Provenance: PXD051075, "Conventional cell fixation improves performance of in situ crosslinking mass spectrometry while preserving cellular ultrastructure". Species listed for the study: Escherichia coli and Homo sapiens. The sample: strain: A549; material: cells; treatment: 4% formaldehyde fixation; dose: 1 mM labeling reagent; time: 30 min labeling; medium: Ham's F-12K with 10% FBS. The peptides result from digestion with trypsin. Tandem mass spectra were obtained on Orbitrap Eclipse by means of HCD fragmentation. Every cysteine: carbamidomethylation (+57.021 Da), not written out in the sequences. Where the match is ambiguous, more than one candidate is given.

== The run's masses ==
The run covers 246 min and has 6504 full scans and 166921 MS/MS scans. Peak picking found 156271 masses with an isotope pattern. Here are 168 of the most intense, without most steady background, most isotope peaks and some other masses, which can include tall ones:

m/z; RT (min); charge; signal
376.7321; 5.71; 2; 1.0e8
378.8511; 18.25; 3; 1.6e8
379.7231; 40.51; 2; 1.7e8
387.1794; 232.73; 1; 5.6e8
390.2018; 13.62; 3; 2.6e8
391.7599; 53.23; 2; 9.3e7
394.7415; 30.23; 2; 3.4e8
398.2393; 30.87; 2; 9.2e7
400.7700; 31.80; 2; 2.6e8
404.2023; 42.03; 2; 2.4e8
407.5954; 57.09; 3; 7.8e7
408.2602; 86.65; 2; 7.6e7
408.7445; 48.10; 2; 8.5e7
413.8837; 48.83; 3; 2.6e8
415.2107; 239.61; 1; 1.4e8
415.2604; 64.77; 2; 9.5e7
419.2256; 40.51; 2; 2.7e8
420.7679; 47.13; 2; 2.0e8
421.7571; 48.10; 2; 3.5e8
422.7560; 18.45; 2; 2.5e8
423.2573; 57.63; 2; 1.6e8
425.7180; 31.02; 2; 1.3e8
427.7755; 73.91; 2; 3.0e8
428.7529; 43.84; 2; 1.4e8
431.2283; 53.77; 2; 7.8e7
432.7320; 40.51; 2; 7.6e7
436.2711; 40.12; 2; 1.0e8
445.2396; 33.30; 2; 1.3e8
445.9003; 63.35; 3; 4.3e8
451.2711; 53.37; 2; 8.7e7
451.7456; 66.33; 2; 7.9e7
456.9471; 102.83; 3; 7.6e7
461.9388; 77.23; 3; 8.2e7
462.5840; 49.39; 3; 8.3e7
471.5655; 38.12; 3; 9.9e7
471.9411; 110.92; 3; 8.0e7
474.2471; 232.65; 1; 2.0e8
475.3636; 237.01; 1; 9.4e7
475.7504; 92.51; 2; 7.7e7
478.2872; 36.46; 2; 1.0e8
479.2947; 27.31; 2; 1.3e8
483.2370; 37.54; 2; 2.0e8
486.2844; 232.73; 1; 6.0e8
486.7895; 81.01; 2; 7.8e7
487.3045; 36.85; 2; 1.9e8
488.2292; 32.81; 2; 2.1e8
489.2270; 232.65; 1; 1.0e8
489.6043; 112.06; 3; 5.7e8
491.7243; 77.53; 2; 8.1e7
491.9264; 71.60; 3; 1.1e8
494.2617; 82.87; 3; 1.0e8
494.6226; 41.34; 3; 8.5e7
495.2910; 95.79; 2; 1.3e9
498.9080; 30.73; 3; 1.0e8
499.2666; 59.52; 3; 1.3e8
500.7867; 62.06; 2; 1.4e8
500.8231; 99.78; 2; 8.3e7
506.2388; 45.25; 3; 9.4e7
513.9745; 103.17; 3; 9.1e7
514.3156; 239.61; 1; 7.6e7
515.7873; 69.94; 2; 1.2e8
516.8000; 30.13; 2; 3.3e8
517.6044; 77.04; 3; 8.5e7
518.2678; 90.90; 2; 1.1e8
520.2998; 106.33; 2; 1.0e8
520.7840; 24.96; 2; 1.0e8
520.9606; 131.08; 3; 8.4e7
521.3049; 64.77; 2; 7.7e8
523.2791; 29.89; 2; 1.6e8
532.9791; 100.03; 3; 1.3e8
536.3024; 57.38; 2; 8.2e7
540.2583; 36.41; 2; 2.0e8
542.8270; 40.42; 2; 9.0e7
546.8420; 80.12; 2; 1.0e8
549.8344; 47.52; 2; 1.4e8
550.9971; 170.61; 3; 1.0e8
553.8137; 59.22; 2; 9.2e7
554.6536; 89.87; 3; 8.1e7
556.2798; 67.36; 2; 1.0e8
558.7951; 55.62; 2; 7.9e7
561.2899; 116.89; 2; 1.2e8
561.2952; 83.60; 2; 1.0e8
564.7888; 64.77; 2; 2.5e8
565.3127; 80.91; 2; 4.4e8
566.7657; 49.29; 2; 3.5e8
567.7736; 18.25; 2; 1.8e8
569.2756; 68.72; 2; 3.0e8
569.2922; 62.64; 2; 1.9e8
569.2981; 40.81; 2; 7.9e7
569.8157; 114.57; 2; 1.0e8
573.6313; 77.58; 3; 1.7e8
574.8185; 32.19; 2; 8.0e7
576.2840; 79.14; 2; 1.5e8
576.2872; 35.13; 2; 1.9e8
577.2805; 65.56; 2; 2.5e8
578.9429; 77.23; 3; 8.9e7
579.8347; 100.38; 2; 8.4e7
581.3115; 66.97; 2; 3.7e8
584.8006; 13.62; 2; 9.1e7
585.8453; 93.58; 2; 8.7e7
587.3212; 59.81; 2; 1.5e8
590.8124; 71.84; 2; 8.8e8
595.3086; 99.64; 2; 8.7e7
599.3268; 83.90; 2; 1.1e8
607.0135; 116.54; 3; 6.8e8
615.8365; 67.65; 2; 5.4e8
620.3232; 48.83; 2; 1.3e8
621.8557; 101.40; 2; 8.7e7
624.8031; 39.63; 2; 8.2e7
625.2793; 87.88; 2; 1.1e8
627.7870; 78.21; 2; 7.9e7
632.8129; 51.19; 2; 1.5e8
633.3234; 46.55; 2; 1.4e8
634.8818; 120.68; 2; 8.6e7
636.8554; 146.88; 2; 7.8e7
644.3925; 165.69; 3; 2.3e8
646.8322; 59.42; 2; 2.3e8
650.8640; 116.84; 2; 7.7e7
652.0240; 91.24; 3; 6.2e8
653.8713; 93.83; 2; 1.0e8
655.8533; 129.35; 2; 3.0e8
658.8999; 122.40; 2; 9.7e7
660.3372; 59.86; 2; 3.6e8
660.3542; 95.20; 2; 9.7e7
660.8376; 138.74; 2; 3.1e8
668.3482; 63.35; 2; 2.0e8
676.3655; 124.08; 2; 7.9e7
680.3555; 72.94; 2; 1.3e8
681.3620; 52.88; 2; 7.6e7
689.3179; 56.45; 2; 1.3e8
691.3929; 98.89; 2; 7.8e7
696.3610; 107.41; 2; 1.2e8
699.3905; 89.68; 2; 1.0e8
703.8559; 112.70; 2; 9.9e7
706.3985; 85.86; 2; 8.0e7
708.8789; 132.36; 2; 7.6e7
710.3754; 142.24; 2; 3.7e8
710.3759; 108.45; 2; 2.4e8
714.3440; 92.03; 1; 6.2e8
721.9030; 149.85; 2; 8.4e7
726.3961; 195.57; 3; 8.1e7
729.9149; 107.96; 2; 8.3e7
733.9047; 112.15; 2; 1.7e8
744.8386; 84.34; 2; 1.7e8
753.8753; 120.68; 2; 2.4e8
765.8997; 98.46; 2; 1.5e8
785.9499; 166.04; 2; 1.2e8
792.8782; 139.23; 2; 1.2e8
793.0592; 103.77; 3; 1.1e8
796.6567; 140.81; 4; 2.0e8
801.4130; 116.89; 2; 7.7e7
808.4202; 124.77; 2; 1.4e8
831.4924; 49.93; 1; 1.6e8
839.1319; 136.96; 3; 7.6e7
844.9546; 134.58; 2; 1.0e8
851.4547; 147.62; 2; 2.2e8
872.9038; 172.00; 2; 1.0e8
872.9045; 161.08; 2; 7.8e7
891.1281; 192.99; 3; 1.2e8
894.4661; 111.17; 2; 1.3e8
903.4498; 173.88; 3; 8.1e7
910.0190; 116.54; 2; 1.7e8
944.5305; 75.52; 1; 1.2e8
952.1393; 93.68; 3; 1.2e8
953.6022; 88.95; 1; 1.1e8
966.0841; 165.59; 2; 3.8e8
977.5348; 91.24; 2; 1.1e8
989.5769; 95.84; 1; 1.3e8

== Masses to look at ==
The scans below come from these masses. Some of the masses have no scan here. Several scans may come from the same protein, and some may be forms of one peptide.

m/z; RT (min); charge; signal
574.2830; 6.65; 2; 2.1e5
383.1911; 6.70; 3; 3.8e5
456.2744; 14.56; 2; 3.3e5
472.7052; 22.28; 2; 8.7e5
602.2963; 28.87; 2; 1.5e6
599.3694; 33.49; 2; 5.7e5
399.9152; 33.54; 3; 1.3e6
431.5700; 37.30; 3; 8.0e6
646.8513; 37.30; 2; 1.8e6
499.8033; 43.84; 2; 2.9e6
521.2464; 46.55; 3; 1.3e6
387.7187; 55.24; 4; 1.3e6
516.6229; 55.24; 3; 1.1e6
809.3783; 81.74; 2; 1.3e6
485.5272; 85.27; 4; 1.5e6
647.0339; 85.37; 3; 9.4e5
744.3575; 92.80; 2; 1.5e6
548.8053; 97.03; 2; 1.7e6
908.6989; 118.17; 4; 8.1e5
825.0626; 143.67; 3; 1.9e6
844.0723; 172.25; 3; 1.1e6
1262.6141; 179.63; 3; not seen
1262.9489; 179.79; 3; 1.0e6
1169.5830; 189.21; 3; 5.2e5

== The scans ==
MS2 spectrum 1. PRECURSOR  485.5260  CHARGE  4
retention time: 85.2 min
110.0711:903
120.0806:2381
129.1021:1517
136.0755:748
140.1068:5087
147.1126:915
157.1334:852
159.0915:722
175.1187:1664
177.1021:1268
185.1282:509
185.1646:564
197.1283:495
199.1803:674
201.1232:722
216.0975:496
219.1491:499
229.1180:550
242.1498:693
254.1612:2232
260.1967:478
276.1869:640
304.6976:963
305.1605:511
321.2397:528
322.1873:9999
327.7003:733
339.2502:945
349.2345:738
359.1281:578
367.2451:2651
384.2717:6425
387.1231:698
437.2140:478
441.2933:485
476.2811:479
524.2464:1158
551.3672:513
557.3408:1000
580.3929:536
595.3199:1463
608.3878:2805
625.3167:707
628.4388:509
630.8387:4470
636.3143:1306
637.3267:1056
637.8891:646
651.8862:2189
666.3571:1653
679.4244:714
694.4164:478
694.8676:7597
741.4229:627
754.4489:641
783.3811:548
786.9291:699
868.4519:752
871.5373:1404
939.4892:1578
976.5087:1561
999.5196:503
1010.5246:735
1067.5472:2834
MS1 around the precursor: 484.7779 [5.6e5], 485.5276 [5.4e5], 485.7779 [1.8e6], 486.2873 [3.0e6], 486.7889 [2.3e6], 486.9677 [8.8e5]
Fragment assignments: 175.12 y1 +R, 322.19 y2 +F, 437.21 y3 +D, 524.25 y4 +S, 637.33 y5 +L, 976.51 y8 +PLE, 595.32 y10^2+ +GR, 630.84 y11^2+ +A, 666.36 y12^2+ +A, 694.87 y13^2+ +G, 786.93 y14^2+ +K[Propionyl], 254.16 b2 +RP, 367.25 b3 +I, 551.37 b4 +K[Propionyl], 276.19 b4^2+, 608.39 b5 +G, 304.70 b5^2+, 679.42 b6 +A, 651.89 b12^2+, 305.16 y2-NH3, 349.23 b3-H2O, 339.25 a3, 580.39 a5, 201.12 int(LS), 242.15 int(K[Propionyl]G), 120.08 F immonium
Proposed sequence: RPIK[Propionyl]GAAGRPLELSDFR (strong)
From: Lamina-associated polypeptide 2, isoforms beta/gamma (TMPO, P42167)

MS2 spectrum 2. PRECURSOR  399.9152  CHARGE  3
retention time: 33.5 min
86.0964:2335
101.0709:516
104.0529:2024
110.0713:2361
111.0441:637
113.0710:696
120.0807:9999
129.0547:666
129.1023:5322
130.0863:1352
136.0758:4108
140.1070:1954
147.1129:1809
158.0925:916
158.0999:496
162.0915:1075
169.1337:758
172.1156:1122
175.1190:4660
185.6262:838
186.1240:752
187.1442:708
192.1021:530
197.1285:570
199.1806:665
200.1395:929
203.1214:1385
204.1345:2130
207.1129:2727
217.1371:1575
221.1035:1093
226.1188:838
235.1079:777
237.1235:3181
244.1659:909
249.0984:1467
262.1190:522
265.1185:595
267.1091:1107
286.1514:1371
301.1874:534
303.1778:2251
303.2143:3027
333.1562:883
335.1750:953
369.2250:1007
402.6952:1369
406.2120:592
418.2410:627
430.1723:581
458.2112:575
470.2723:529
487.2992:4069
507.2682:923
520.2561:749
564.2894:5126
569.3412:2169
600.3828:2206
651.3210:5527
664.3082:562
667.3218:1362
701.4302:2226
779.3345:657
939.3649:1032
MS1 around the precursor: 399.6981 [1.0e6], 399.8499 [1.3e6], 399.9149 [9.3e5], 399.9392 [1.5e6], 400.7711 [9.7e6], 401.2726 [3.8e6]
Fragment assignments: 175.12 y1 +R, 303.18 y2 +Q, 487.30 y3 +K[Propionyl], 600.38 y4 +L, 701.43 y5 +T, 200.14 b2 +AK, 301.19 b3 +T, 158.09 y1-NH3, 286.15 y2-NH3, 470.27 y3-NH3, 86.10 L/I immonium, 101.07 Q immonium
Proposed sequence: AKTPVTLK[Propionyl]QR (strong)
From: Lamina-associated polypeptide 2, isoforms beta/gamma (TMPO, P42167)

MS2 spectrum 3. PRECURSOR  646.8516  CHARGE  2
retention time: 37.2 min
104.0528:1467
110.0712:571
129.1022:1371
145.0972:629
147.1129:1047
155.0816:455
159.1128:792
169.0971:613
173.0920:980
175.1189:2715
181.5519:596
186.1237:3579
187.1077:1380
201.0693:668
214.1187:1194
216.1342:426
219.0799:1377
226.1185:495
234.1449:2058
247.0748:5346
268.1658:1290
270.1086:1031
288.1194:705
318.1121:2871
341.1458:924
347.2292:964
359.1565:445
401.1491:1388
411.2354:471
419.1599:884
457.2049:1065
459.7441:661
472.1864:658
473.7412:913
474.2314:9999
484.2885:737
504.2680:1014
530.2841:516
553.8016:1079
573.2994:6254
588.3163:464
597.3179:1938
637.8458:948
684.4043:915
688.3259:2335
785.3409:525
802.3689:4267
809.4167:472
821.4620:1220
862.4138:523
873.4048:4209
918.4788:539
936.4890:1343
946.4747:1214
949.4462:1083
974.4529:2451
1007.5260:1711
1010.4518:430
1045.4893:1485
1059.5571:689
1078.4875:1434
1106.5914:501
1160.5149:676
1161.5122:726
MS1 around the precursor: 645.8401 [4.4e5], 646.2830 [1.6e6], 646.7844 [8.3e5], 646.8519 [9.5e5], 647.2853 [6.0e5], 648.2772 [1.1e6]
Fragment assignments: 147.11 y1 +K, 234.14 y2 +S, 347.23 y3 +L, 484.29 y4 +H, 684.40 y6 +SL, 821.46 y7 +H, 411.24 y7^2+, 936.49 y8 +D, 1007.53 y9 +A, 504.27 y9^2+, 1106.59 y10 +V, 553.80 y10^2+, 597.32 y11^2+ +S, 187.11 b2 +VS, 809.42 b8, 946.47 b9 +H, 473.74 b9^2+, 1059.56 b10 +L, 530.28 b10^2+, 129.10 y1-H2O, 216.13 y2-H2O, 918.48 y8-H2O, 459.74 y8-H2O^2+, 588.32 y11-H2O^2+, 169.10 b2-H2O, 268.17 b3-H2O, 159.11 a2, 637.85 precursor-H2O^2+, 110.07 H immonium
Proposed sequence: VSVADHSLHLSK (very strong)
From: Peroxiredoxin-4 (PRDX4, Q13162)
Probably mixed in: MDATANDVPSDR [z=2] - 175.12 y1, 247.07 b2, 318.11 b3, 419.16 b4, 474.23 y4, 573.30 y5, 688.33 y6, 802.37 y7, 873.40 y8, 974.45 y9, 1045.49 y10, 1160.51 y11

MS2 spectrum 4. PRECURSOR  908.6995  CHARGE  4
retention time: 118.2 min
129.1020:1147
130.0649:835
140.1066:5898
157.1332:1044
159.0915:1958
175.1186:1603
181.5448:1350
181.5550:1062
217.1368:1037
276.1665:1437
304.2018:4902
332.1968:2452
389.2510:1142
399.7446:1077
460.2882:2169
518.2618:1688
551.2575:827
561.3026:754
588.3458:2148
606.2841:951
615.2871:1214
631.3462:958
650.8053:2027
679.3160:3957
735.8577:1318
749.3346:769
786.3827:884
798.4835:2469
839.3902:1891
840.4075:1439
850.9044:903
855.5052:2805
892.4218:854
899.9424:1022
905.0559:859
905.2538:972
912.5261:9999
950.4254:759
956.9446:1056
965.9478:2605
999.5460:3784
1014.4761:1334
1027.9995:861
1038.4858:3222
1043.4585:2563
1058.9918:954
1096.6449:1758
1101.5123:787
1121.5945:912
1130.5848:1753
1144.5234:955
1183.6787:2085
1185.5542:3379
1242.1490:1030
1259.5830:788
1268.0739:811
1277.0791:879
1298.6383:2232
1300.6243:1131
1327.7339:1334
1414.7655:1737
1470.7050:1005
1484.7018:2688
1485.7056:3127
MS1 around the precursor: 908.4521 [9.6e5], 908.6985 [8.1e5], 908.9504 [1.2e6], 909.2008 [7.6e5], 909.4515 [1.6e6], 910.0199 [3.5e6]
Fragment assignments: 175.12 y1 +R, 276.17 y2 +T, 389.25 y3 +L, 460.29 y4 +A, 588.35 y5 +Q, 798.48 y7 +PL, 399.74 y7^2+, 855.51 y8 +G, 912.53 y9 +G, 1096.64 y10 +K[Propionyl], 1183.68 y11 +S, 1327.73 y13 +GS, 1414.77 y14 +S, 1014.48 b8, 1101.51 b9 +S, 551.26 b9^2+, 615.29 b10^2+ +Q, 650.81 b11^2+ +A, 679.32 b12^2+ +G, 1470.71 b13 +I, 735.86 b13^2+, 786.38 b14^2+ +T, 850.90 b15^2+ +E, 965.95 b17^2+ +TE, 1058.99 b18^2+ +W, 606.28 b10-H2O^2+, 892.42 b16-H2O^2+, 956.94 b17-H2O^2+, 1144.52 b20-NH3^2+, 159.09 W immonium
Proposed sequence: RVEHNQSYSQAGITETEWTSGSSK[Propionyl]GGPLQALTR (strong)
From: Lamina-associated polypeptide 2, isoforms beta/gamma (TMPO, P42167)

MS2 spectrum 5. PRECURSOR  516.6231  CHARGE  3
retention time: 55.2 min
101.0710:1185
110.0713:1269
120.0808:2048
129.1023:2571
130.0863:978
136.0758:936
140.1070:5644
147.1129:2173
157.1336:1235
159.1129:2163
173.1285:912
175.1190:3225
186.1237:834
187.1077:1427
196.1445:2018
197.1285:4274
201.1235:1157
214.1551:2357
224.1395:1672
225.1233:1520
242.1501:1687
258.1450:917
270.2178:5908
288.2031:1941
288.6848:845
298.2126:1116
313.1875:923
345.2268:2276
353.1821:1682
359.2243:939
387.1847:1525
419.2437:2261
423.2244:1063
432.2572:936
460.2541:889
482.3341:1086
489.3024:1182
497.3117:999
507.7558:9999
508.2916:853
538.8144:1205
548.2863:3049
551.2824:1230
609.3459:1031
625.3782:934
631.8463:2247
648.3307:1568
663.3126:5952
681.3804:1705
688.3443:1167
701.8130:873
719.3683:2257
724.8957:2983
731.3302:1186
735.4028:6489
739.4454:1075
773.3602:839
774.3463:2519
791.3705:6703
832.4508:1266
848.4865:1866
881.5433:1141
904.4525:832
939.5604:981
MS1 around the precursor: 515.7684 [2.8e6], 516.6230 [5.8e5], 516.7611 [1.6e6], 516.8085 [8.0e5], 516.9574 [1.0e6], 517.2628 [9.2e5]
Compared with scan 3, the neutral mass is about 255.16 Da heavier. The peaks in common include scan 3's b2 and y1. Moved by the same mass, divided by the ion's charge: scan 3's y2 to 489.30 (y4 here), y4 to 739.45 (y6 here), y6 to 939.56 (y8 here), y7^2+ to 538.81 (y9^2+ here), y9^2+ to 631.85 (y11^2+ here).
Fragment assignments: 147.11 y1 +K, 489.30 y4 +SK[Propionyl]A, 739.45 y6 +HL, 939.56 y8 +SL, 538.81 y9^2+ +H, 631.85 y11^2+ +AD, 681.38 y12^2+ +V, 724.90 y13^2+ +S, 187.11 b2 +VS, 129.10 y1-H2O, 130.09 y1-NH3, 201.12 y2-NH3, 159.11 a2, 110.07 H immonium
Proposed sequence: VSVADHSLHLSK[Propionyl]AK (strong)
From: Peroxiredoxin-4 (PRDX4, Q13162)

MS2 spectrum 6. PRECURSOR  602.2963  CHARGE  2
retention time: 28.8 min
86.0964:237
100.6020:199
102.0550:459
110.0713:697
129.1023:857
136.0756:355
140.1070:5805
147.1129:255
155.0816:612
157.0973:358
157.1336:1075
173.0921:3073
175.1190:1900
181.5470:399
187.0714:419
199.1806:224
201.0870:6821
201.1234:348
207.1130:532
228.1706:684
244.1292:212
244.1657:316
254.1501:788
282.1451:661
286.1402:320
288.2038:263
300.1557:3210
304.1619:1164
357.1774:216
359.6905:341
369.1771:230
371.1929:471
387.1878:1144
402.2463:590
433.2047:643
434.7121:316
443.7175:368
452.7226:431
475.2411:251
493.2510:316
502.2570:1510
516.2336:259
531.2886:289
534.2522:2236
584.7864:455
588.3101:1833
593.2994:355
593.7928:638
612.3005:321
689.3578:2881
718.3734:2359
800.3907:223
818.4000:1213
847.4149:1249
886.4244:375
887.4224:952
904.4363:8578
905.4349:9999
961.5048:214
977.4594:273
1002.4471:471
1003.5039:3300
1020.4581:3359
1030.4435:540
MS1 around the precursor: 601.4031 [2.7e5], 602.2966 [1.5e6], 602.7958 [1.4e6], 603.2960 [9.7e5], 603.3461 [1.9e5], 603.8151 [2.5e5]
Fragment assignments: 175.12 y1 +R, 304.16 y2 +E, 433.20 y3 +E, 534.25 y4 +T, 718.37 y5 +K[Propionyl], 359.69 y5^2+, 847.41 y6 +E, 904.44 y7 +G, 452.72 y7^2+, 1003.50 y8 +V, 502.26 y8^2+, 201.09 b2 +AE, 300.16 b3 +V, 357.18 b4 +G, 886.42 y7-H2O, 443.72 y7-H2O^2+, 493.25 y8-H2O^2+, 282.15 b3-H2O, 173.09 a2, 129.10 int(VG-CO), 157.10 int(VG), 187.07 int(GE), 286.14 int(EVG), 371.19 int(GEK[Propionyl]), 102.06 E immonium
Proposed sequence: AEVGEK[Propionyl]TEER (strong)
From: Lamina-associated polypeptide 2, isoforms beta/gamma (TMPO, P42167)

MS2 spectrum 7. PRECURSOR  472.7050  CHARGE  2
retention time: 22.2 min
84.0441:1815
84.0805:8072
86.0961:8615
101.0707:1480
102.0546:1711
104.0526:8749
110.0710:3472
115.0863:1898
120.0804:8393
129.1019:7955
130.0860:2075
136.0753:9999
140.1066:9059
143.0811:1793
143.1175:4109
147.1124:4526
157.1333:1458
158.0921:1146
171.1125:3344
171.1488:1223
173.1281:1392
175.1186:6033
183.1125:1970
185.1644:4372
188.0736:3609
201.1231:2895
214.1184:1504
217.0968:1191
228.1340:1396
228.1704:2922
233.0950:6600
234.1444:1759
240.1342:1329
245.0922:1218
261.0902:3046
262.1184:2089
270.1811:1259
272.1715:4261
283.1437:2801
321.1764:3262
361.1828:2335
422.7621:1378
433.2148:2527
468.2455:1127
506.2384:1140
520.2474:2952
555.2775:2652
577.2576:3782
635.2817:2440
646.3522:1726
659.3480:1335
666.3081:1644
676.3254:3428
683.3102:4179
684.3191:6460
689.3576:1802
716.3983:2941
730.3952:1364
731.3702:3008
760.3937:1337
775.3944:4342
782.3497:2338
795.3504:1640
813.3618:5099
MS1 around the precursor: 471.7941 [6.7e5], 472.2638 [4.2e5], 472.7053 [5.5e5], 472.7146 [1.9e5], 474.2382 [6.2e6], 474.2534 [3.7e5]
Fragment assignments: 147.11 y1 +K, 234.14 y2 +S, 321.18 y3 +S, 468.25 y4 +F, 555.28 y5 +S, 684.32 y6 +E, 813.36 y7 +E, 261.09 b2 +ME, 129.10 y1-H2O, 130.09 y1-NH3, 666.31 y6-H2O, 795.35 y7-H2O, 233.10 a2, 84.04 E-H2O immonium, 84.08 K-NH3 immonium, 102.05 E immonium, 104.05 M immonium, 120.08 F immonium
Proposed sequence: MEESFSSK (very strong)
From: Lamina-associated polypeptide 2, isoforms beta/gamma (TMPO, P42167)

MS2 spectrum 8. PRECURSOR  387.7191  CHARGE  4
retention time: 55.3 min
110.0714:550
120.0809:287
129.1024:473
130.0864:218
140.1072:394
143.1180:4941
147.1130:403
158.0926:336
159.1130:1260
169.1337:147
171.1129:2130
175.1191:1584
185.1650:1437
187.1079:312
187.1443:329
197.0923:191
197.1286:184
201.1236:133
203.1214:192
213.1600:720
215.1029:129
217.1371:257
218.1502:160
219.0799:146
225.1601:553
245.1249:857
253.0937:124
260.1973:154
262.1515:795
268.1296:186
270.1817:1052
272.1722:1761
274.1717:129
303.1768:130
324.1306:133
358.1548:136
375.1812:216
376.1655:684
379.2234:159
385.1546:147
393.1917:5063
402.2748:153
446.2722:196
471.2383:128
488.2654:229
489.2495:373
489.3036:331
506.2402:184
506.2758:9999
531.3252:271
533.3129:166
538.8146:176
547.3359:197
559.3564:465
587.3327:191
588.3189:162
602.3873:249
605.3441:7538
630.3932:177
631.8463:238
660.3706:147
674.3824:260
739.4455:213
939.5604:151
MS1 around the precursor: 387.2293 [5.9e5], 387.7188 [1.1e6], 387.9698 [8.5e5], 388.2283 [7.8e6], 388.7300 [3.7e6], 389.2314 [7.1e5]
Fragment assignments: 147.11 y1 +K, 218.15 y2 +A, 402.27 y3 +K[Propionyl], 489.30 y4 +S, 602.39 y5 +L, 739.45 y6 +H, 939.56 y8 +SL, 538.81 y9^2+ +H, 631.85 y11^2+ +AD, 187.11 b2 +VS, 129.10 y1-H2O, 130.09 y1-NH3, 201.12 y2-NH3, 159.11 a2, 110.07 H immonium
Proposed sequence: VSVADHSLHLSK[Propionyl]AK (weak)
From: Peroxiredoxin-4 (PRDX4, Q13162), if the peptide is right

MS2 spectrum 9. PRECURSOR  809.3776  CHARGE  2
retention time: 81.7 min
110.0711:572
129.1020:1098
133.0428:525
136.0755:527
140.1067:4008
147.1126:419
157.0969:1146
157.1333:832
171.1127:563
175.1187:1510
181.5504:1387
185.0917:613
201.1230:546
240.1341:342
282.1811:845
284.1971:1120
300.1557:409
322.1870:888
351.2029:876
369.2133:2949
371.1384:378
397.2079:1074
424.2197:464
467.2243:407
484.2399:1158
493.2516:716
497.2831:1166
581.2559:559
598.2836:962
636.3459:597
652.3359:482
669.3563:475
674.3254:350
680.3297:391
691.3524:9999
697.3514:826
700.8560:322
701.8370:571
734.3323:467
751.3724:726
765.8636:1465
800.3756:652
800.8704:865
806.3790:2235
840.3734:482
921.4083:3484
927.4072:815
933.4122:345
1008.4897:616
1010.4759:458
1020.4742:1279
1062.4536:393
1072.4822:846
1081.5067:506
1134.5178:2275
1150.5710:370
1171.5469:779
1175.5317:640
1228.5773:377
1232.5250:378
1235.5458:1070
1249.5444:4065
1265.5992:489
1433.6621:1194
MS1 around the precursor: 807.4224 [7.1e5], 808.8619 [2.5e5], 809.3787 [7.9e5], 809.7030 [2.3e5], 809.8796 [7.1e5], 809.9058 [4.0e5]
Fragment assignments: 175.12 y1 +R, 322.19 y2 +F, 493.25 y4 +GN, 691.35 y6 +PT, 806.38 y7 +D, 921.41 y8 +D, 1020.47 y9 +V, 1134.52 y10 +N, 1249.54 y11 +D, 1433.66 y12 +K[Propionyl], 765.86 y13^2+ +P, 185.09 b2 +SP, 369.21 b3 +K[Propionyl], 484.24 b4 +D, 598.28 b5 +N, 697.35 b6 +V, 927.41 b8 +DD, 674.33 y6-NH3, 1232.53 y11-NH3, 351.20 b3-H2O, 581.26 b5-NH3, 680.33 b6-NH3, 157.10 a2, 669.36 a6, 800.38 precursor-H2O^2+, 800.87 precursor-NH3^2+, 282.18 int(PK[Propionyl]), 300.16 int(K[Propionyl]D), 397.21 int(PK[Propionyl]D)
Proposed sequence: SPK[Propionyl]DNVDDPTGNFR (strong)
From: Vesicular integral-membrane protein VIP36 (LMAN2, Q12907)

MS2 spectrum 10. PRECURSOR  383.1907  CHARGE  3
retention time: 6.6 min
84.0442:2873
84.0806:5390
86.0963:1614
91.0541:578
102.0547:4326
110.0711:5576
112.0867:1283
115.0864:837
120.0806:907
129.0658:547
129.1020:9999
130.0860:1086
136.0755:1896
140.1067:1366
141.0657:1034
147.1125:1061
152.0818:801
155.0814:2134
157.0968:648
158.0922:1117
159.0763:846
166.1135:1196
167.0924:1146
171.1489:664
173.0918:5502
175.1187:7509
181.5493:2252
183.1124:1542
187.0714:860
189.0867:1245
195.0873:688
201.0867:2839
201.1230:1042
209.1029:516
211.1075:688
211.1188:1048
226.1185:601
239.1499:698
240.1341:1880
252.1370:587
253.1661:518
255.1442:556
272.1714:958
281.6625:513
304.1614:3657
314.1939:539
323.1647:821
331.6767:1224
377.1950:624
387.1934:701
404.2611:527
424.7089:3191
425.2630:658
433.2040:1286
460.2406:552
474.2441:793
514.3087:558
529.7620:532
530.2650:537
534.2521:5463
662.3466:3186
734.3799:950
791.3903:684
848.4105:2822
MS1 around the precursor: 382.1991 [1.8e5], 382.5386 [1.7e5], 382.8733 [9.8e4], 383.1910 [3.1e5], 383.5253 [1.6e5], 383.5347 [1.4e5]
Against scan 6, this peptide measures about 56.03 Da lighter. Recurring here: scan 6's b2, y1, y2, y3 and y4. Shifted by that mass, divided by the ion's charge: scan 6's y5 to 662.35, y5^2+ to 331.68, y6 to 791.39, y7 to 848.41, y7^2+ to 424.71.
Fragment assignments: 175.12 y1 +R, 304.16 y2 +E, 433.20 y3 +E, 534.25 y4 +T, 662.35 y5 +K, 331.68 y5^2+, 791.39 y6 +E, 848.41 y7 +G, 424.71 y7^2+, 474.24 y8^2+ +V, 201.09 b2 +AE, 158.09 y1-NH3, 323.16 y5-NH3^2+, 387.19 y6-H2O^2+, 529.76 y9-H2O^2+, 173.09 a2, 84.04 E-H2O immonium, 84.08 K-NH3 immonium, 102.05 E immonium, 112.09 R-NH3 immonium, 530.27 y9-H2O^2+ isotope
Proposed sequence: AEVGEKTEER (very strong)
From: Lamina-associated polypeptide 2, isoforms beta/gamma (TMPO, P42167)

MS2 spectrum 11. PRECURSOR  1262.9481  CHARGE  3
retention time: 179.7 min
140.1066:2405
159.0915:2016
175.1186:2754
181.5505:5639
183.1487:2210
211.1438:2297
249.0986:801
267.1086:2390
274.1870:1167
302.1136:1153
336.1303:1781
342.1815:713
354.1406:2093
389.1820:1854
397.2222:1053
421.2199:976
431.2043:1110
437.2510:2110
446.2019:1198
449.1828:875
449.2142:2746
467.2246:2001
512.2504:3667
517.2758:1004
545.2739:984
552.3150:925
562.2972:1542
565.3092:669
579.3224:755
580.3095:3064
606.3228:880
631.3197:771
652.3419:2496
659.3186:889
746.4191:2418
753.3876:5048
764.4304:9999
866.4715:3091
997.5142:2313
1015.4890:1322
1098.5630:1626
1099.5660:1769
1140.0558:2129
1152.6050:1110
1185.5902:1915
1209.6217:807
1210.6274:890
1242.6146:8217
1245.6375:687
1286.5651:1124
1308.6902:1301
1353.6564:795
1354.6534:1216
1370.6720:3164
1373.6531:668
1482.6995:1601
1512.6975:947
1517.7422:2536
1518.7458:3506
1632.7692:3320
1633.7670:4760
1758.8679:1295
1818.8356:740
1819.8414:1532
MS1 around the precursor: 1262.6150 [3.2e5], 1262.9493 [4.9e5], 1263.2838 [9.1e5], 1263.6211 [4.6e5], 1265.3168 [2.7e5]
Fragment assignments: 175.12 y1 +R, 274.19 y2 +V, 437.25 y3 +Y, 565.31 y4 +Q, 652.34 y5 +S, 753.39 y6 +T, 866.47 y7 +L, 997.51 y8 +M, 1098.56 y9 +T, 1185.59 y10 +S, 1242.61 y11 +G, 1370.67 y12 +Q, 1517.74 y13 +F, 1632.77 y14 +D, 1818.84 y15 +W, 267.11 b2 +EH, 354.14 b3 +S, 467.22 b4 +L, 580.31 b5 +I, 764.43 b6 +K[Propionyl], 1152.61 b9 +PYQ, 1209.62 b10 +G, 1308.69 b11 +V, 1353.66 y12-NH3, 249.10 b2-H2O, 336.13 b3-H2O, 449.21 b4-H2O, 562.30 b5-H2O, 746.42 b6-H2O, 552.32 a5, 183.15 int(PL-CO), 211.14 int(PL), 302.11 int(WD), 342.18 int(MPL), 389.18 int(PYQ), 397.22 int(PLW), 446.20 int(PYQG), 449.18 int(WDF), 512.25 int(PLWD), 545.27 int(PYQGV), 659.32 int(PLWDF), 159.09 W immonium, 1099.57 y9 isotope, 1210.63 b10 isotope, 1354.65 y12-NH3 isotope, 1518.75 y13 isotope, 1633.77 y14 isotope, 1819.84 y15 isotope
Proposed sequence: EHSLIK[Propionyl]PYQGVGSSSMPLWDFQGSTMLTSQYVR picked at isotope +1 (strong)
From: Vesicular integral-membrane protein VIP36 (LMAN2, Q12907)

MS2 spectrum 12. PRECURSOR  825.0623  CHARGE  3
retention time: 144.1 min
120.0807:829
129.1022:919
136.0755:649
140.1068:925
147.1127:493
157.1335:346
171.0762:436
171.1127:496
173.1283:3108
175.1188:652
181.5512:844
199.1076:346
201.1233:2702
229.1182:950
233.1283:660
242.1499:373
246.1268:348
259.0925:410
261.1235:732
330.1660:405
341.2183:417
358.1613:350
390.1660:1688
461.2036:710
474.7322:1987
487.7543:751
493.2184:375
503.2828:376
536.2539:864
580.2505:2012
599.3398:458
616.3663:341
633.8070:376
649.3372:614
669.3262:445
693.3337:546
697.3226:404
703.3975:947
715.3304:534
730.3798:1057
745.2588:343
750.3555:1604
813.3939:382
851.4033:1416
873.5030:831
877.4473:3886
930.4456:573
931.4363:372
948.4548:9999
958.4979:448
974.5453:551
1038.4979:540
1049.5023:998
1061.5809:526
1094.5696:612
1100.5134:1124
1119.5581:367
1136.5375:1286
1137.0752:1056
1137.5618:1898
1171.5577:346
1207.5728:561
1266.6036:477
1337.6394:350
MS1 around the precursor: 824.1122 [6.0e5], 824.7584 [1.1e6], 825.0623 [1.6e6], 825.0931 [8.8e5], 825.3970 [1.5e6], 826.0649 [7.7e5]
Fragment assignments: 175.12 y1 +R, 493.22 y4 +ASC, 580.25 y5 +S, 693.33 y6 +I, 750.36 y7 +G, 851.40 y8 +T, 948.45 y9 +P, 474.73 y9^2+, 1049.50 y10 +T, 1136.54 y11 +S, 1207.57 y12 +A, 229.12 b2 +DI, 599.34 b5 +LKE, 730.38 b6 +M, 877.45 b7 +F, 487.75 b8^2+ +P, 1137.56 b9 +Y, 1266.60 b10 +E, 633.81 b10^2+, 1337.64 b11 +A, 669.33 b11^2+, 930.45 y9-H2O, 931.44 y9-NH3, 1119.56 b9-H2O, 201.12 a2, 171.11 int(GI), 199.11 int(TP), 233.13 int(PY-CO), 261.12 int(PY), 390.17 int(PYE), 461.20 int(PYEA), 536.25 int(KEMF), 120.08 F immonium, 136.08 Y immonium
Proposed sequence: DILKEMFPYEASTPTGISASCR (very strong)
From: Lamina-associated polypeptide 2, isoforms beta/gamma (TMPO, P42167)

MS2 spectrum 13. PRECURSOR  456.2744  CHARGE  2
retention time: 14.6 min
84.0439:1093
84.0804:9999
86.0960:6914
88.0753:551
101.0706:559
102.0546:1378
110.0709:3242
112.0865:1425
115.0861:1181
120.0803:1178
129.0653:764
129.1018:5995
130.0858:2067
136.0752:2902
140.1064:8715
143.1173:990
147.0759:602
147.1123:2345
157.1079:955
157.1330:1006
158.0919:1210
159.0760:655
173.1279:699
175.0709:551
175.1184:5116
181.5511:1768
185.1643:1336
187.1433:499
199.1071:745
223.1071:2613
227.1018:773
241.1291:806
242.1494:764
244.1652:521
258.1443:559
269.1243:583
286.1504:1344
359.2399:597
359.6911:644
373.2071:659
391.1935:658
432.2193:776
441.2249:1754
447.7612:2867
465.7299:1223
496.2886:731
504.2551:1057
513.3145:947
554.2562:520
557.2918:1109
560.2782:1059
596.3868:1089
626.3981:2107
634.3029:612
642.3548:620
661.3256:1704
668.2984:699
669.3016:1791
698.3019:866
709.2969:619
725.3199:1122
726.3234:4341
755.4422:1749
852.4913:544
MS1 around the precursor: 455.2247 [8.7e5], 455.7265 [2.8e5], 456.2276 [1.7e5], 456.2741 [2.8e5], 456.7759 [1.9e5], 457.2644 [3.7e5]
Fragment assignments: 175.12 y1 +R, 626.40 y5, 755.44 y6 +E, 286.15 b2 +RE, 496.29 b4 +PL, 157.11 y1-H2O, 158.09 y1-NH3, 269.12 b2-NH3, 447.76 precursor-NH3^2+, 84.04 E-H2O immonium, 86.10 L/I immonium, 102.05 E immonium, 112.09 R-NH3 immonium
Proposed sequence: REPLK[Propionyl]GR (strong)
From: Lamina-associated polypeptide 2, isoforms beta/gamma (TMPO, P42167)

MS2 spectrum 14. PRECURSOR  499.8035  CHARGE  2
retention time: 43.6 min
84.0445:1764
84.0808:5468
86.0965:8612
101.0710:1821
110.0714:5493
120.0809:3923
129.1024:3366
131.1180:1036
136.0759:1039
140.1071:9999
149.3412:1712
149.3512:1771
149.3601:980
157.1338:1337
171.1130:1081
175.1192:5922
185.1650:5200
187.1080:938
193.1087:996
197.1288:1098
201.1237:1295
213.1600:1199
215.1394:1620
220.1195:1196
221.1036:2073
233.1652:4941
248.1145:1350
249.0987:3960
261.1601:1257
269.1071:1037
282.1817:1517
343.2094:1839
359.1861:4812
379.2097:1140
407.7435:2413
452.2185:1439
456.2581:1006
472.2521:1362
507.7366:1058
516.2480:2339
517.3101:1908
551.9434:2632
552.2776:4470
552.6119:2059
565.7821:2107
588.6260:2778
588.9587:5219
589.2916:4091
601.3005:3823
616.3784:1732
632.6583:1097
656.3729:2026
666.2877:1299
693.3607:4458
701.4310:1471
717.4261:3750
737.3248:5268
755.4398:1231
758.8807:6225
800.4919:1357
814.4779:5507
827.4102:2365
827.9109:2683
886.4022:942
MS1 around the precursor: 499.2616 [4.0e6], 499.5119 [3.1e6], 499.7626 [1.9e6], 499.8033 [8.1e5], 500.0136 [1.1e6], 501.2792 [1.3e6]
Fragment assignments: 175.12 y1 +R, 701.43 y5, 800.49 y6 +V, 171.11 a2, 84.04 Q-NH3 immonium, 86.10 L/I immonium, 101.07 Q immonium
Proposed sequence: TPVTLK[Propionyl]QR (weak)
From: Lamina-associated polypeptide 2, isoforms beta/gamma (TMPO, P42167), if the peptide is right

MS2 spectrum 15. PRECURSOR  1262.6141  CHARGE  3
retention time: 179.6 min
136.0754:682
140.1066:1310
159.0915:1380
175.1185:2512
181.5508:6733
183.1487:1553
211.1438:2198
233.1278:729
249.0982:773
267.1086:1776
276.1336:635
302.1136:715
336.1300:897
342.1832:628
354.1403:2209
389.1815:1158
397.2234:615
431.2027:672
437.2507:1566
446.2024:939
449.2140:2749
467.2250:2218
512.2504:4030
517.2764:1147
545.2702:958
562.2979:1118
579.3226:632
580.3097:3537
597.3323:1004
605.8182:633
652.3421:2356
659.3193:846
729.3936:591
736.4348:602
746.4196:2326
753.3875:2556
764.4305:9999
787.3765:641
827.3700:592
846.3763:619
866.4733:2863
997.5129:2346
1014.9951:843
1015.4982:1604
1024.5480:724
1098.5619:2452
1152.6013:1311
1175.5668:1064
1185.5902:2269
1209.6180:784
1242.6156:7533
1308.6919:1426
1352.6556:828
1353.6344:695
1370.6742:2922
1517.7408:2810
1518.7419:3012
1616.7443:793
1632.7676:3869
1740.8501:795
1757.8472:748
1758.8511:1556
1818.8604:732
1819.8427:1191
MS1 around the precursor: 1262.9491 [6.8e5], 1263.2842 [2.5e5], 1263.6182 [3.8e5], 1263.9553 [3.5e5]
Fragment assignments: 175.12 y1 +R, 437.25 y3 +YV, 652.34 y5 +SQ, 753.39 y6 +T, 866.47 y7 +L, 997.51 y8 +M, 1098.56 y9 +T, 1185.59 y10 +S, 1242.62 y11 +G, 1370.67 y12 +Q, 1517.74 y13 +F, 1632.77 y14 +D, 1818.86 y15 +W, 1015.00 y17^2+ +PL, 267.11 b2 +EH, 354.14 b3 +S, 467.23 b4 +L, 580.31 b5 +I, 764.43 b6 +K[Propionyl], 1024.55 b8 +PY, 1152.60 b9 +Q, 1209.62 b10 +G, 1308.69 b11 +V, 1757.85 b16, 1352.66 y12-H2O, 1353.63 y12-NH3, 249.10 b2-H2O, 336.13 b3-H2O, 449.21 b4-H2O, 562.30 b5-H2O, 746.42 b6-H2O, 736.43 a6, 183.15 int(PL-CO), 211.14 int(PL), 276.13 int(FQ), 302.11 int(WD), 342.18 int(MPL), 389.18 int(PYQ), 397.22 int(PLW), 446.20 int(PYQG), 512.25 int(PLWD), 545.27 int(PYQGV), 659.32 int(PLWDF), 787.38 int(PLWDFQ), 136.08 Y immonium, 159.09 W immonium, 1015.50 y17^2+ isotope, 1518.74 y13 isotope, 1758.85 b16 isotope
Proposed sequence: EHSLIK[Propionyl]PYQGVGSSSMPLWDFQGSTMLTSQYVR (strong)
From: Vesicular integral-membrane protein VIP36 (LMAN2, Q12907)

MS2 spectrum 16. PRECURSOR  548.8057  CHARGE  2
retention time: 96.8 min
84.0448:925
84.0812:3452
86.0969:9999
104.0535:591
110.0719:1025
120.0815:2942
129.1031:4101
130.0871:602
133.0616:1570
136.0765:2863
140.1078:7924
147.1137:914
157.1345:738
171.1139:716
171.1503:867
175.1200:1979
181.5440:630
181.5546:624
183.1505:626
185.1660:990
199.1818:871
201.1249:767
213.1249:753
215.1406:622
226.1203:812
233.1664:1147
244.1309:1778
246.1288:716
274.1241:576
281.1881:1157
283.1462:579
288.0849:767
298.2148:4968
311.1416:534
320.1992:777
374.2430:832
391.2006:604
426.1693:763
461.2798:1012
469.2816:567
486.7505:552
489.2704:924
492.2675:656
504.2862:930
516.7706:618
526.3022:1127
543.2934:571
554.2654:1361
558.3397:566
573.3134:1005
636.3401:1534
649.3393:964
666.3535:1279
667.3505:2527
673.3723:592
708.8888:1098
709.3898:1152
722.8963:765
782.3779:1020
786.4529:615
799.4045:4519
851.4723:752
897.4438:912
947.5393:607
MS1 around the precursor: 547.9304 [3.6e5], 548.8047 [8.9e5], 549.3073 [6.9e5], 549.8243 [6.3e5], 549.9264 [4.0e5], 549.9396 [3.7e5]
Fragment assignments: 133.06 y1 +N, 374.24 y3 +KL, 489.27 y4 +D, 636.34 y5 +F, 799.40 y6 +Y, 492.27 y7^2+ +K[Propionyl], 298.21 b2 +LK[Propionyl], 461.28 b3 +Y, 851.47 b6 +FDK, 782.38 y6-NH3, 391.20 y6-H2O^2+, 281.19 b2-NH3, 947.54 b7-NH3, 426.17 int(YFD), 504.29 int(FDKL), 554.27 int(YFDK), 84.08 K-NH3 immonium, 86.10 L/I immonium, 120.08 F immonium, 136.08 Y immonium
Proposed sequence: LK[Propionyl]YFDKLN (strong)
From: Peroxiredoxin-4 (PRDX4, Q13162)

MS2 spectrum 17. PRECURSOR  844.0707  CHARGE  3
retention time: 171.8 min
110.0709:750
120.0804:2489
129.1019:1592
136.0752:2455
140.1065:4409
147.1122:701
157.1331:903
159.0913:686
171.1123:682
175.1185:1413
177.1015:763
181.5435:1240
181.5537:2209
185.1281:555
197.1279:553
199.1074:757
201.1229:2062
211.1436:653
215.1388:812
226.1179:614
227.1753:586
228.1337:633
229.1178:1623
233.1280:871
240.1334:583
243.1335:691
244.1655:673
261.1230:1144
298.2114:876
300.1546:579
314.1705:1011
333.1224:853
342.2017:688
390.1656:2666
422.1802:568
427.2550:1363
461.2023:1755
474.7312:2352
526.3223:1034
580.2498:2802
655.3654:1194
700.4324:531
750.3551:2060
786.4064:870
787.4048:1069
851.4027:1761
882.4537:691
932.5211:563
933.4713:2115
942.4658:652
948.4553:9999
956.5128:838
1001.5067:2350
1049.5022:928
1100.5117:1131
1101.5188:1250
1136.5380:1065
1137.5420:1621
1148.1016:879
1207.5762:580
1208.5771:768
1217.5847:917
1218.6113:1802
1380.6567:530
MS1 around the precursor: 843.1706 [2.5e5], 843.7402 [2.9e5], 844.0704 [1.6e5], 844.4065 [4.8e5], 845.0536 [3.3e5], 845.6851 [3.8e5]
Fragment assignments: 175.12 y1 +R, 422.18 y3 +SC, 580.25 y5 +SA, 750.36 y7 +GI, 851.40 y8 +T, 948.46 y9 +P, 474.73 y9^2+, 1049.50 y10 +T, 1136.54 y11 +S, 1207.58 y12 +A, 229.12 b2 +DI, 342.20 b3 +L, 526.32 b4 +K[Propionyl], 655.37 b5 +E, 786.41 b6 +M, 933.47 b7 +F, 201.12 a2, 171.11 int(GI), 199.11 int(TP), 227.18 int(IL), 233.13 int(PY-CO), 261.12 int(PY), 298.21 int(LK[Propionyl]), 300.15 int(TPT), 314.17 int(K[Propionyl]E), 390.17 int(PYE), 427.26 int(LK[Propionyl]E), 461.20 int(PYEA), 120.08 F immonium, 136.08 Y immonium, 787.40 b6 isotope, 1137.54 y11 isotope, 1208.58 y12 isotope
Proposed sequence: DILK[Propionyl]EMFPYEASTPTGISASCR picked at isotope +1 (strong)
From: Lamina-associated polypeptide 2, isoforms beta/gamma (TMPO, P42167)

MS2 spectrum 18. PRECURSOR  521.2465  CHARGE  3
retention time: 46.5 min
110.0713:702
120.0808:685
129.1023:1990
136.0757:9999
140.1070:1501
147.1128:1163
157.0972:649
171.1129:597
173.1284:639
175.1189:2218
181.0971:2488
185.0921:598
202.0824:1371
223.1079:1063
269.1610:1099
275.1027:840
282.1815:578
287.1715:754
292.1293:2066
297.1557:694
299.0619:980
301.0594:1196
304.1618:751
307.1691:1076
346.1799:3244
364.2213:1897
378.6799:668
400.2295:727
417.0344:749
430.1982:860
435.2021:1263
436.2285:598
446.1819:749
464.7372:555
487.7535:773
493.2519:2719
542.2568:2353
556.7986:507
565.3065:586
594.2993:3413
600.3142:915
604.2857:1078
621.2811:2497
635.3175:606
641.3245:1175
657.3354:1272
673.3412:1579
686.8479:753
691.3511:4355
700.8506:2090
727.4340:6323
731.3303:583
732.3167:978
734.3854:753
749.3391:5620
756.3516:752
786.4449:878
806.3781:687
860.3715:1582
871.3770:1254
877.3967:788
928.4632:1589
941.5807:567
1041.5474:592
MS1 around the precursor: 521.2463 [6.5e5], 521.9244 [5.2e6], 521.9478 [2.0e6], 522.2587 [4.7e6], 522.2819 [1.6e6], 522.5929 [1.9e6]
Against scan 9, the neutral mass is about 56.02 Da lighter. Shared peaks include that scan's b2, y1, y4, y6 and y7. Moved by the same mass: that scan's b5 to 542.26, b6 to 641.32, b8 to 871.38.
Fragment assignments: 175.12 y1 +R, 436.23 y3 +NF, 493.25 y4 +G, 594.30 y5 +T, 691.35 y6 +P, 346.18 y6^2+, 806.38 y7 +D, 185.09 b2 +SP, 157.10 b3^2+ +K, 542.26 b5 +DN, 641.32 b6 +V, 756.35 b7 +D, 378.68 b7^2+, 871.38 b8 +D, 673.34 y6-H2O, 120.08 F immonium
Proposed sequence: SPKDNVDDPTGNFR (very strong)
From: Vesicular integral-membrane protein VIP36 (LMAN2, Q12907)
Probably mixed in: YQQWMER [z=2] - 292.13 b2, 304.16 y2, 435.20 y3, 621.28 y4, 749.34 y5, 877.40 y6

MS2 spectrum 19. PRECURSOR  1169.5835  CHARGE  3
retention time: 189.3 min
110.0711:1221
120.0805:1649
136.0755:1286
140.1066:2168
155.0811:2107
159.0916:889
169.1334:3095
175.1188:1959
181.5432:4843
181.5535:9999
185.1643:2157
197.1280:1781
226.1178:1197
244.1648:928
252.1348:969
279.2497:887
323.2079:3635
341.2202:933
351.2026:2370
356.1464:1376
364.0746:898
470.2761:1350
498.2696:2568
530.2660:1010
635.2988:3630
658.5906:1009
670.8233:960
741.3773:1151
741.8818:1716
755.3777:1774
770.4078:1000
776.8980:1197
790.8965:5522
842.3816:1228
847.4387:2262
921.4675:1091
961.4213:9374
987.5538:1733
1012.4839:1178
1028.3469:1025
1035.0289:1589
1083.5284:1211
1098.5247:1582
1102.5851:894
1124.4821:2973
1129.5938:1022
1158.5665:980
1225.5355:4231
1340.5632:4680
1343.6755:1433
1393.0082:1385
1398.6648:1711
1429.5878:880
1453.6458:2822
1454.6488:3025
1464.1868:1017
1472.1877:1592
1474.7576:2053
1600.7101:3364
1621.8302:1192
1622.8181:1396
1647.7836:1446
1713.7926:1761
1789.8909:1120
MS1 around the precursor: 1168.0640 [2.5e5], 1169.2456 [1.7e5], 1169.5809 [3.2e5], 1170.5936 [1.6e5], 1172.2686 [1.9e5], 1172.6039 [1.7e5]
Fragment assignments: 175.12 y1 +R, 635.30 y5, 961.42 y8 +PND, 1124.48 y9 +Y, 1225.54 y10 +T, 1340.56 y11 +D, 1453.65 y12 +L, 1600.71 y13 +F, 1713.79 y14 +I, 1398.66 y24^2+, 1472.19 y25^2+ +F, 1098.52 y29^3+, 185.16 a2, 252.13 int(PGP), 351.20 int(VPGP), 498.27 int(PGPVF), 110.07 H immonium, 120.08 F immonium, 136.08 Y immonium, 1454.65 y12 isotope
Proposed sequence: LVPGPVFGSK[Propionyl]DNFHGLAIFLDTYPNDETTER picked at isotope +1 (weak)
From: Vesicular integral-membrane protein VIP36 (LMAN2, Q12907), if the peptide is right

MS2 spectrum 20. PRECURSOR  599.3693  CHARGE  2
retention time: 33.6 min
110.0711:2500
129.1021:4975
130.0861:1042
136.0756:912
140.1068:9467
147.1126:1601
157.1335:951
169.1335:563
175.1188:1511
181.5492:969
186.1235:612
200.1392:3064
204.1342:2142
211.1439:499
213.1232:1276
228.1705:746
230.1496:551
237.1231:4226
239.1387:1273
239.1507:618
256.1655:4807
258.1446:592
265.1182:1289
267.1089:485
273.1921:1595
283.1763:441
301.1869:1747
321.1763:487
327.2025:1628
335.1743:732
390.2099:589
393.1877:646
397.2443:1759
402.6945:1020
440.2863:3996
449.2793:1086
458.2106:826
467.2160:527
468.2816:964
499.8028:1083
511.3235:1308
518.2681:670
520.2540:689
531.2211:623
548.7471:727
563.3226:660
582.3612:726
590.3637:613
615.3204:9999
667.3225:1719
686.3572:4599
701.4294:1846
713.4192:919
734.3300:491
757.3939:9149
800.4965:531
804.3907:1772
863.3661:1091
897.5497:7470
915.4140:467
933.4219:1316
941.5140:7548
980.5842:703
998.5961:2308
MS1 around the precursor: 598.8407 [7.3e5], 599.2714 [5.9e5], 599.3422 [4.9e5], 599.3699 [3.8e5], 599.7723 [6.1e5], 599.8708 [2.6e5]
The same neutral mass as scan 2, at another charge and at about the same time. The peaks in common include that scan's b2, b3, y1 and y5.
Fragment assignments: 175.12 y1 +R, 701.43 y5, 800.50 y6 +V, 897.55 y7 +P, 449.28 y7^2+, 998.60 y8 +T, 499.80 y8^2+, 200.14 b2 +AK, 301.19 b3 +T, 980.58 y8-H2O, 283.18 b3-H2O, 273.19 a3, 590.36 precursor-H2O^2+
Proposed sequence: AKTPVTLK[Propionyl]QR (strong)
From: Lamina-associated polypeptide 2, isoforms beta/gamma (TMPO, P42167)

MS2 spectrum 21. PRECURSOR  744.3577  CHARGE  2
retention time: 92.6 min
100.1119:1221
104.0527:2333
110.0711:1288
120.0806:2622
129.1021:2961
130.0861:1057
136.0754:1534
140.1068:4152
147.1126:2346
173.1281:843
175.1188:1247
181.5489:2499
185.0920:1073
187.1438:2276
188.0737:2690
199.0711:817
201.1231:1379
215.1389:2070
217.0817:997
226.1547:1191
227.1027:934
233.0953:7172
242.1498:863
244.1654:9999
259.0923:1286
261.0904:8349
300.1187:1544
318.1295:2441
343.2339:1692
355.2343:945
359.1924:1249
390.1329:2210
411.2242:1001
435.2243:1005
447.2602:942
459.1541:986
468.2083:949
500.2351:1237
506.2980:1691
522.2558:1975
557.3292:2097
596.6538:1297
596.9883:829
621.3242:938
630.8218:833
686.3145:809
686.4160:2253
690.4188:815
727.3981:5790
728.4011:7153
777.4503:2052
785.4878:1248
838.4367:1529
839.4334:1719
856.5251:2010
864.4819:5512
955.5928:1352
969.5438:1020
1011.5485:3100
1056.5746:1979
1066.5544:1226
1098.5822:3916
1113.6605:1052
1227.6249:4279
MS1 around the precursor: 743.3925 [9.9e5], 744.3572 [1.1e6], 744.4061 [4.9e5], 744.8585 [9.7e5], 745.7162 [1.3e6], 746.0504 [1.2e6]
Compared with scan 7, the neutral mass is about 543.31 Da heavier. The peaks in common include that scan's b2 and y1. Moved by the same mass: that scan's y2 to 777.45 (y6 here), y3 to 864.48 (y7 here), y4 to 1011.55 (y8 here), y5 to 1098.58 (y9 here), y6 to 1227.62 (y10 here).
Fragment assignments: 147.11 y1 +K, 244.17 y2 +P, 343.23 y3 +V, 506.30 y4 +Y, 690.42 y5 +K[Propionyl], 777.45 y6 +S, 864.48 y7 +S, 1011.55 y8 +F, 1098.58 y9 +S, 1227.62 y10 +E, 261.09 b2 +ME, 390.13 b3 +E, 129.10 y1-H2O, 130.09 y1-NH3, 226.15 y2-H2O, 459.15 b4-H2O, 233.10 a2, 199.07 int(ES-H2O), 217.08 int(ES), 259.09 int(EE), 359.19 int(SSK[Propionyl]), 435.22 int(SK[Propionyl]Y), 447.26 int(K[Propionyl]YV), 522.26 int(SSK[Propionyl]Y), 104.05 M immonium, 120.08 F immonium, 136.08 Y immonium
Proposed sequence: MEESFSSK[Propionyl]YVPK (strong)
From: Lamina-associated polypeptide 2, isoforms beta/gamma (TMPO, P42167)

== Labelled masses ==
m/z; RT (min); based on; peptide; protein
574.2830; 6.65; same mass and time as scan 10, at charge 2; AEVGEKTEER; TMPO
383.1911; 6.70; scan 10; AEVGEKTEER; TMPO
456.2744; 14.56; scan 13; REPLK[Propionyl]GR; TMPO
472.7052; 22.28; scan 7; MEESFSSK; TMPO
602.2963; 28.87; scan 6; AEVGEK[Propionyl]TEER; TMPO
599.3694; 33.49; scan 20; AKTPVTLK[Propionyl]QR; TMPO
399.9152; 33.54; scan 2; AKTPVTLK[Propionyl]QR; TMPO
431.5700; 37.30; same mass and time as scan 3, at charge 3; VSVADHSLHLSK; PRDX4
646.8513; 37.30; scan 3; VSVADHSLHLSK; PRDX4
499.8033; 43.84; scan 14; TPVTLK[Propionyl]QR (only a guess); TMPO, if the peptide is right
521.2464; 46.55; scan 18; SPKDNVDDPTGNFR; LMAN2
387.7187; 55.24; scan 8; VSVADHSLHLSK[Propionyl]AK (only a guess); PRDX4, if the peptide is right
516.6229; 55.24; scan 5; VSVADHSLHLSK[Propionyl]AK; PRDX4
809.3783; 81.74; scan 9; SPK[Propionyl]DNVDDPTGNFR; LMAN2
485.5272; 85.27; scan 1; RPIK[Propionyl]GAAGRPLELSDFR; TMPO
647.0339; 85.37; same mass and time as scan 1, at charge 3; RPIK[Propionyl]GAAGRPLELSDFR; TMPO
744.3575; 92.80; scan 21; MEESFSSK[Propionyl]YVPK; TMPO
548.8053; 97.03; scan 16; LK[Propionyl]YFDKLN; PRDX4
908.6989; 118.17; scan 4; RVEHNQSYSQAGITETEWTSGSSK[Propionyl]GGPLQALTR; TMPO
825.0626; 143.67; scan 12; DILKEMFPYEASTPTGISASCR; TMPO
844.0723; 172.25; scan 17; DILK[Propionyl]EMFPYEASTPTGISASCR picked at isotope +1; TMPO
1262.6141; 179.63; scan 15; EHSLIK[Propionyl]PYQGVGSSSMPLWDFQGSTMLTSQYVR; LMAN2
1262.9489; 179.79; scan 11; EHSLIK[Propionyl]PYQGVGSSSMPLWDFQGSTMLTSQYVR picked at isotope +1; LMAN2
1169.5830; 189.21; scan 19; LVPGPVFGSK[Propionyl]DNFHGLAIFLDTYPNDETTER picked at isotope +1 (only a guess); LMAN2, if the peptide is right

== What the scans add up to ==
- Scans 1, 2, 4, 6, 7, 10, 12, 13, 17, 20 and 21: 8 peptides of Lamina-associated polypeptide 2, isoforms beta/gamma (TMPO, P42167). These scans cover residues 199-248, 329-338 and 343-393 of its 454 residues. Scan 14 may belong here too.
- Scans 3, 5 and 16: 3 peptides of Peroxiredoxin-4 (PRDX4, Q13162). These scans cover residues 67-80 and 264-271 of its 271 residues. Scan 8 may belong here too.
- Scans 9, 11, 15 and 18: 2 peptides of Vesicular integral-membrane protein VIP36 (LMAN2, Q12907). These scans cover residues 57-89 and 301-314 of its 356 residues. Scan 19 may belong here too.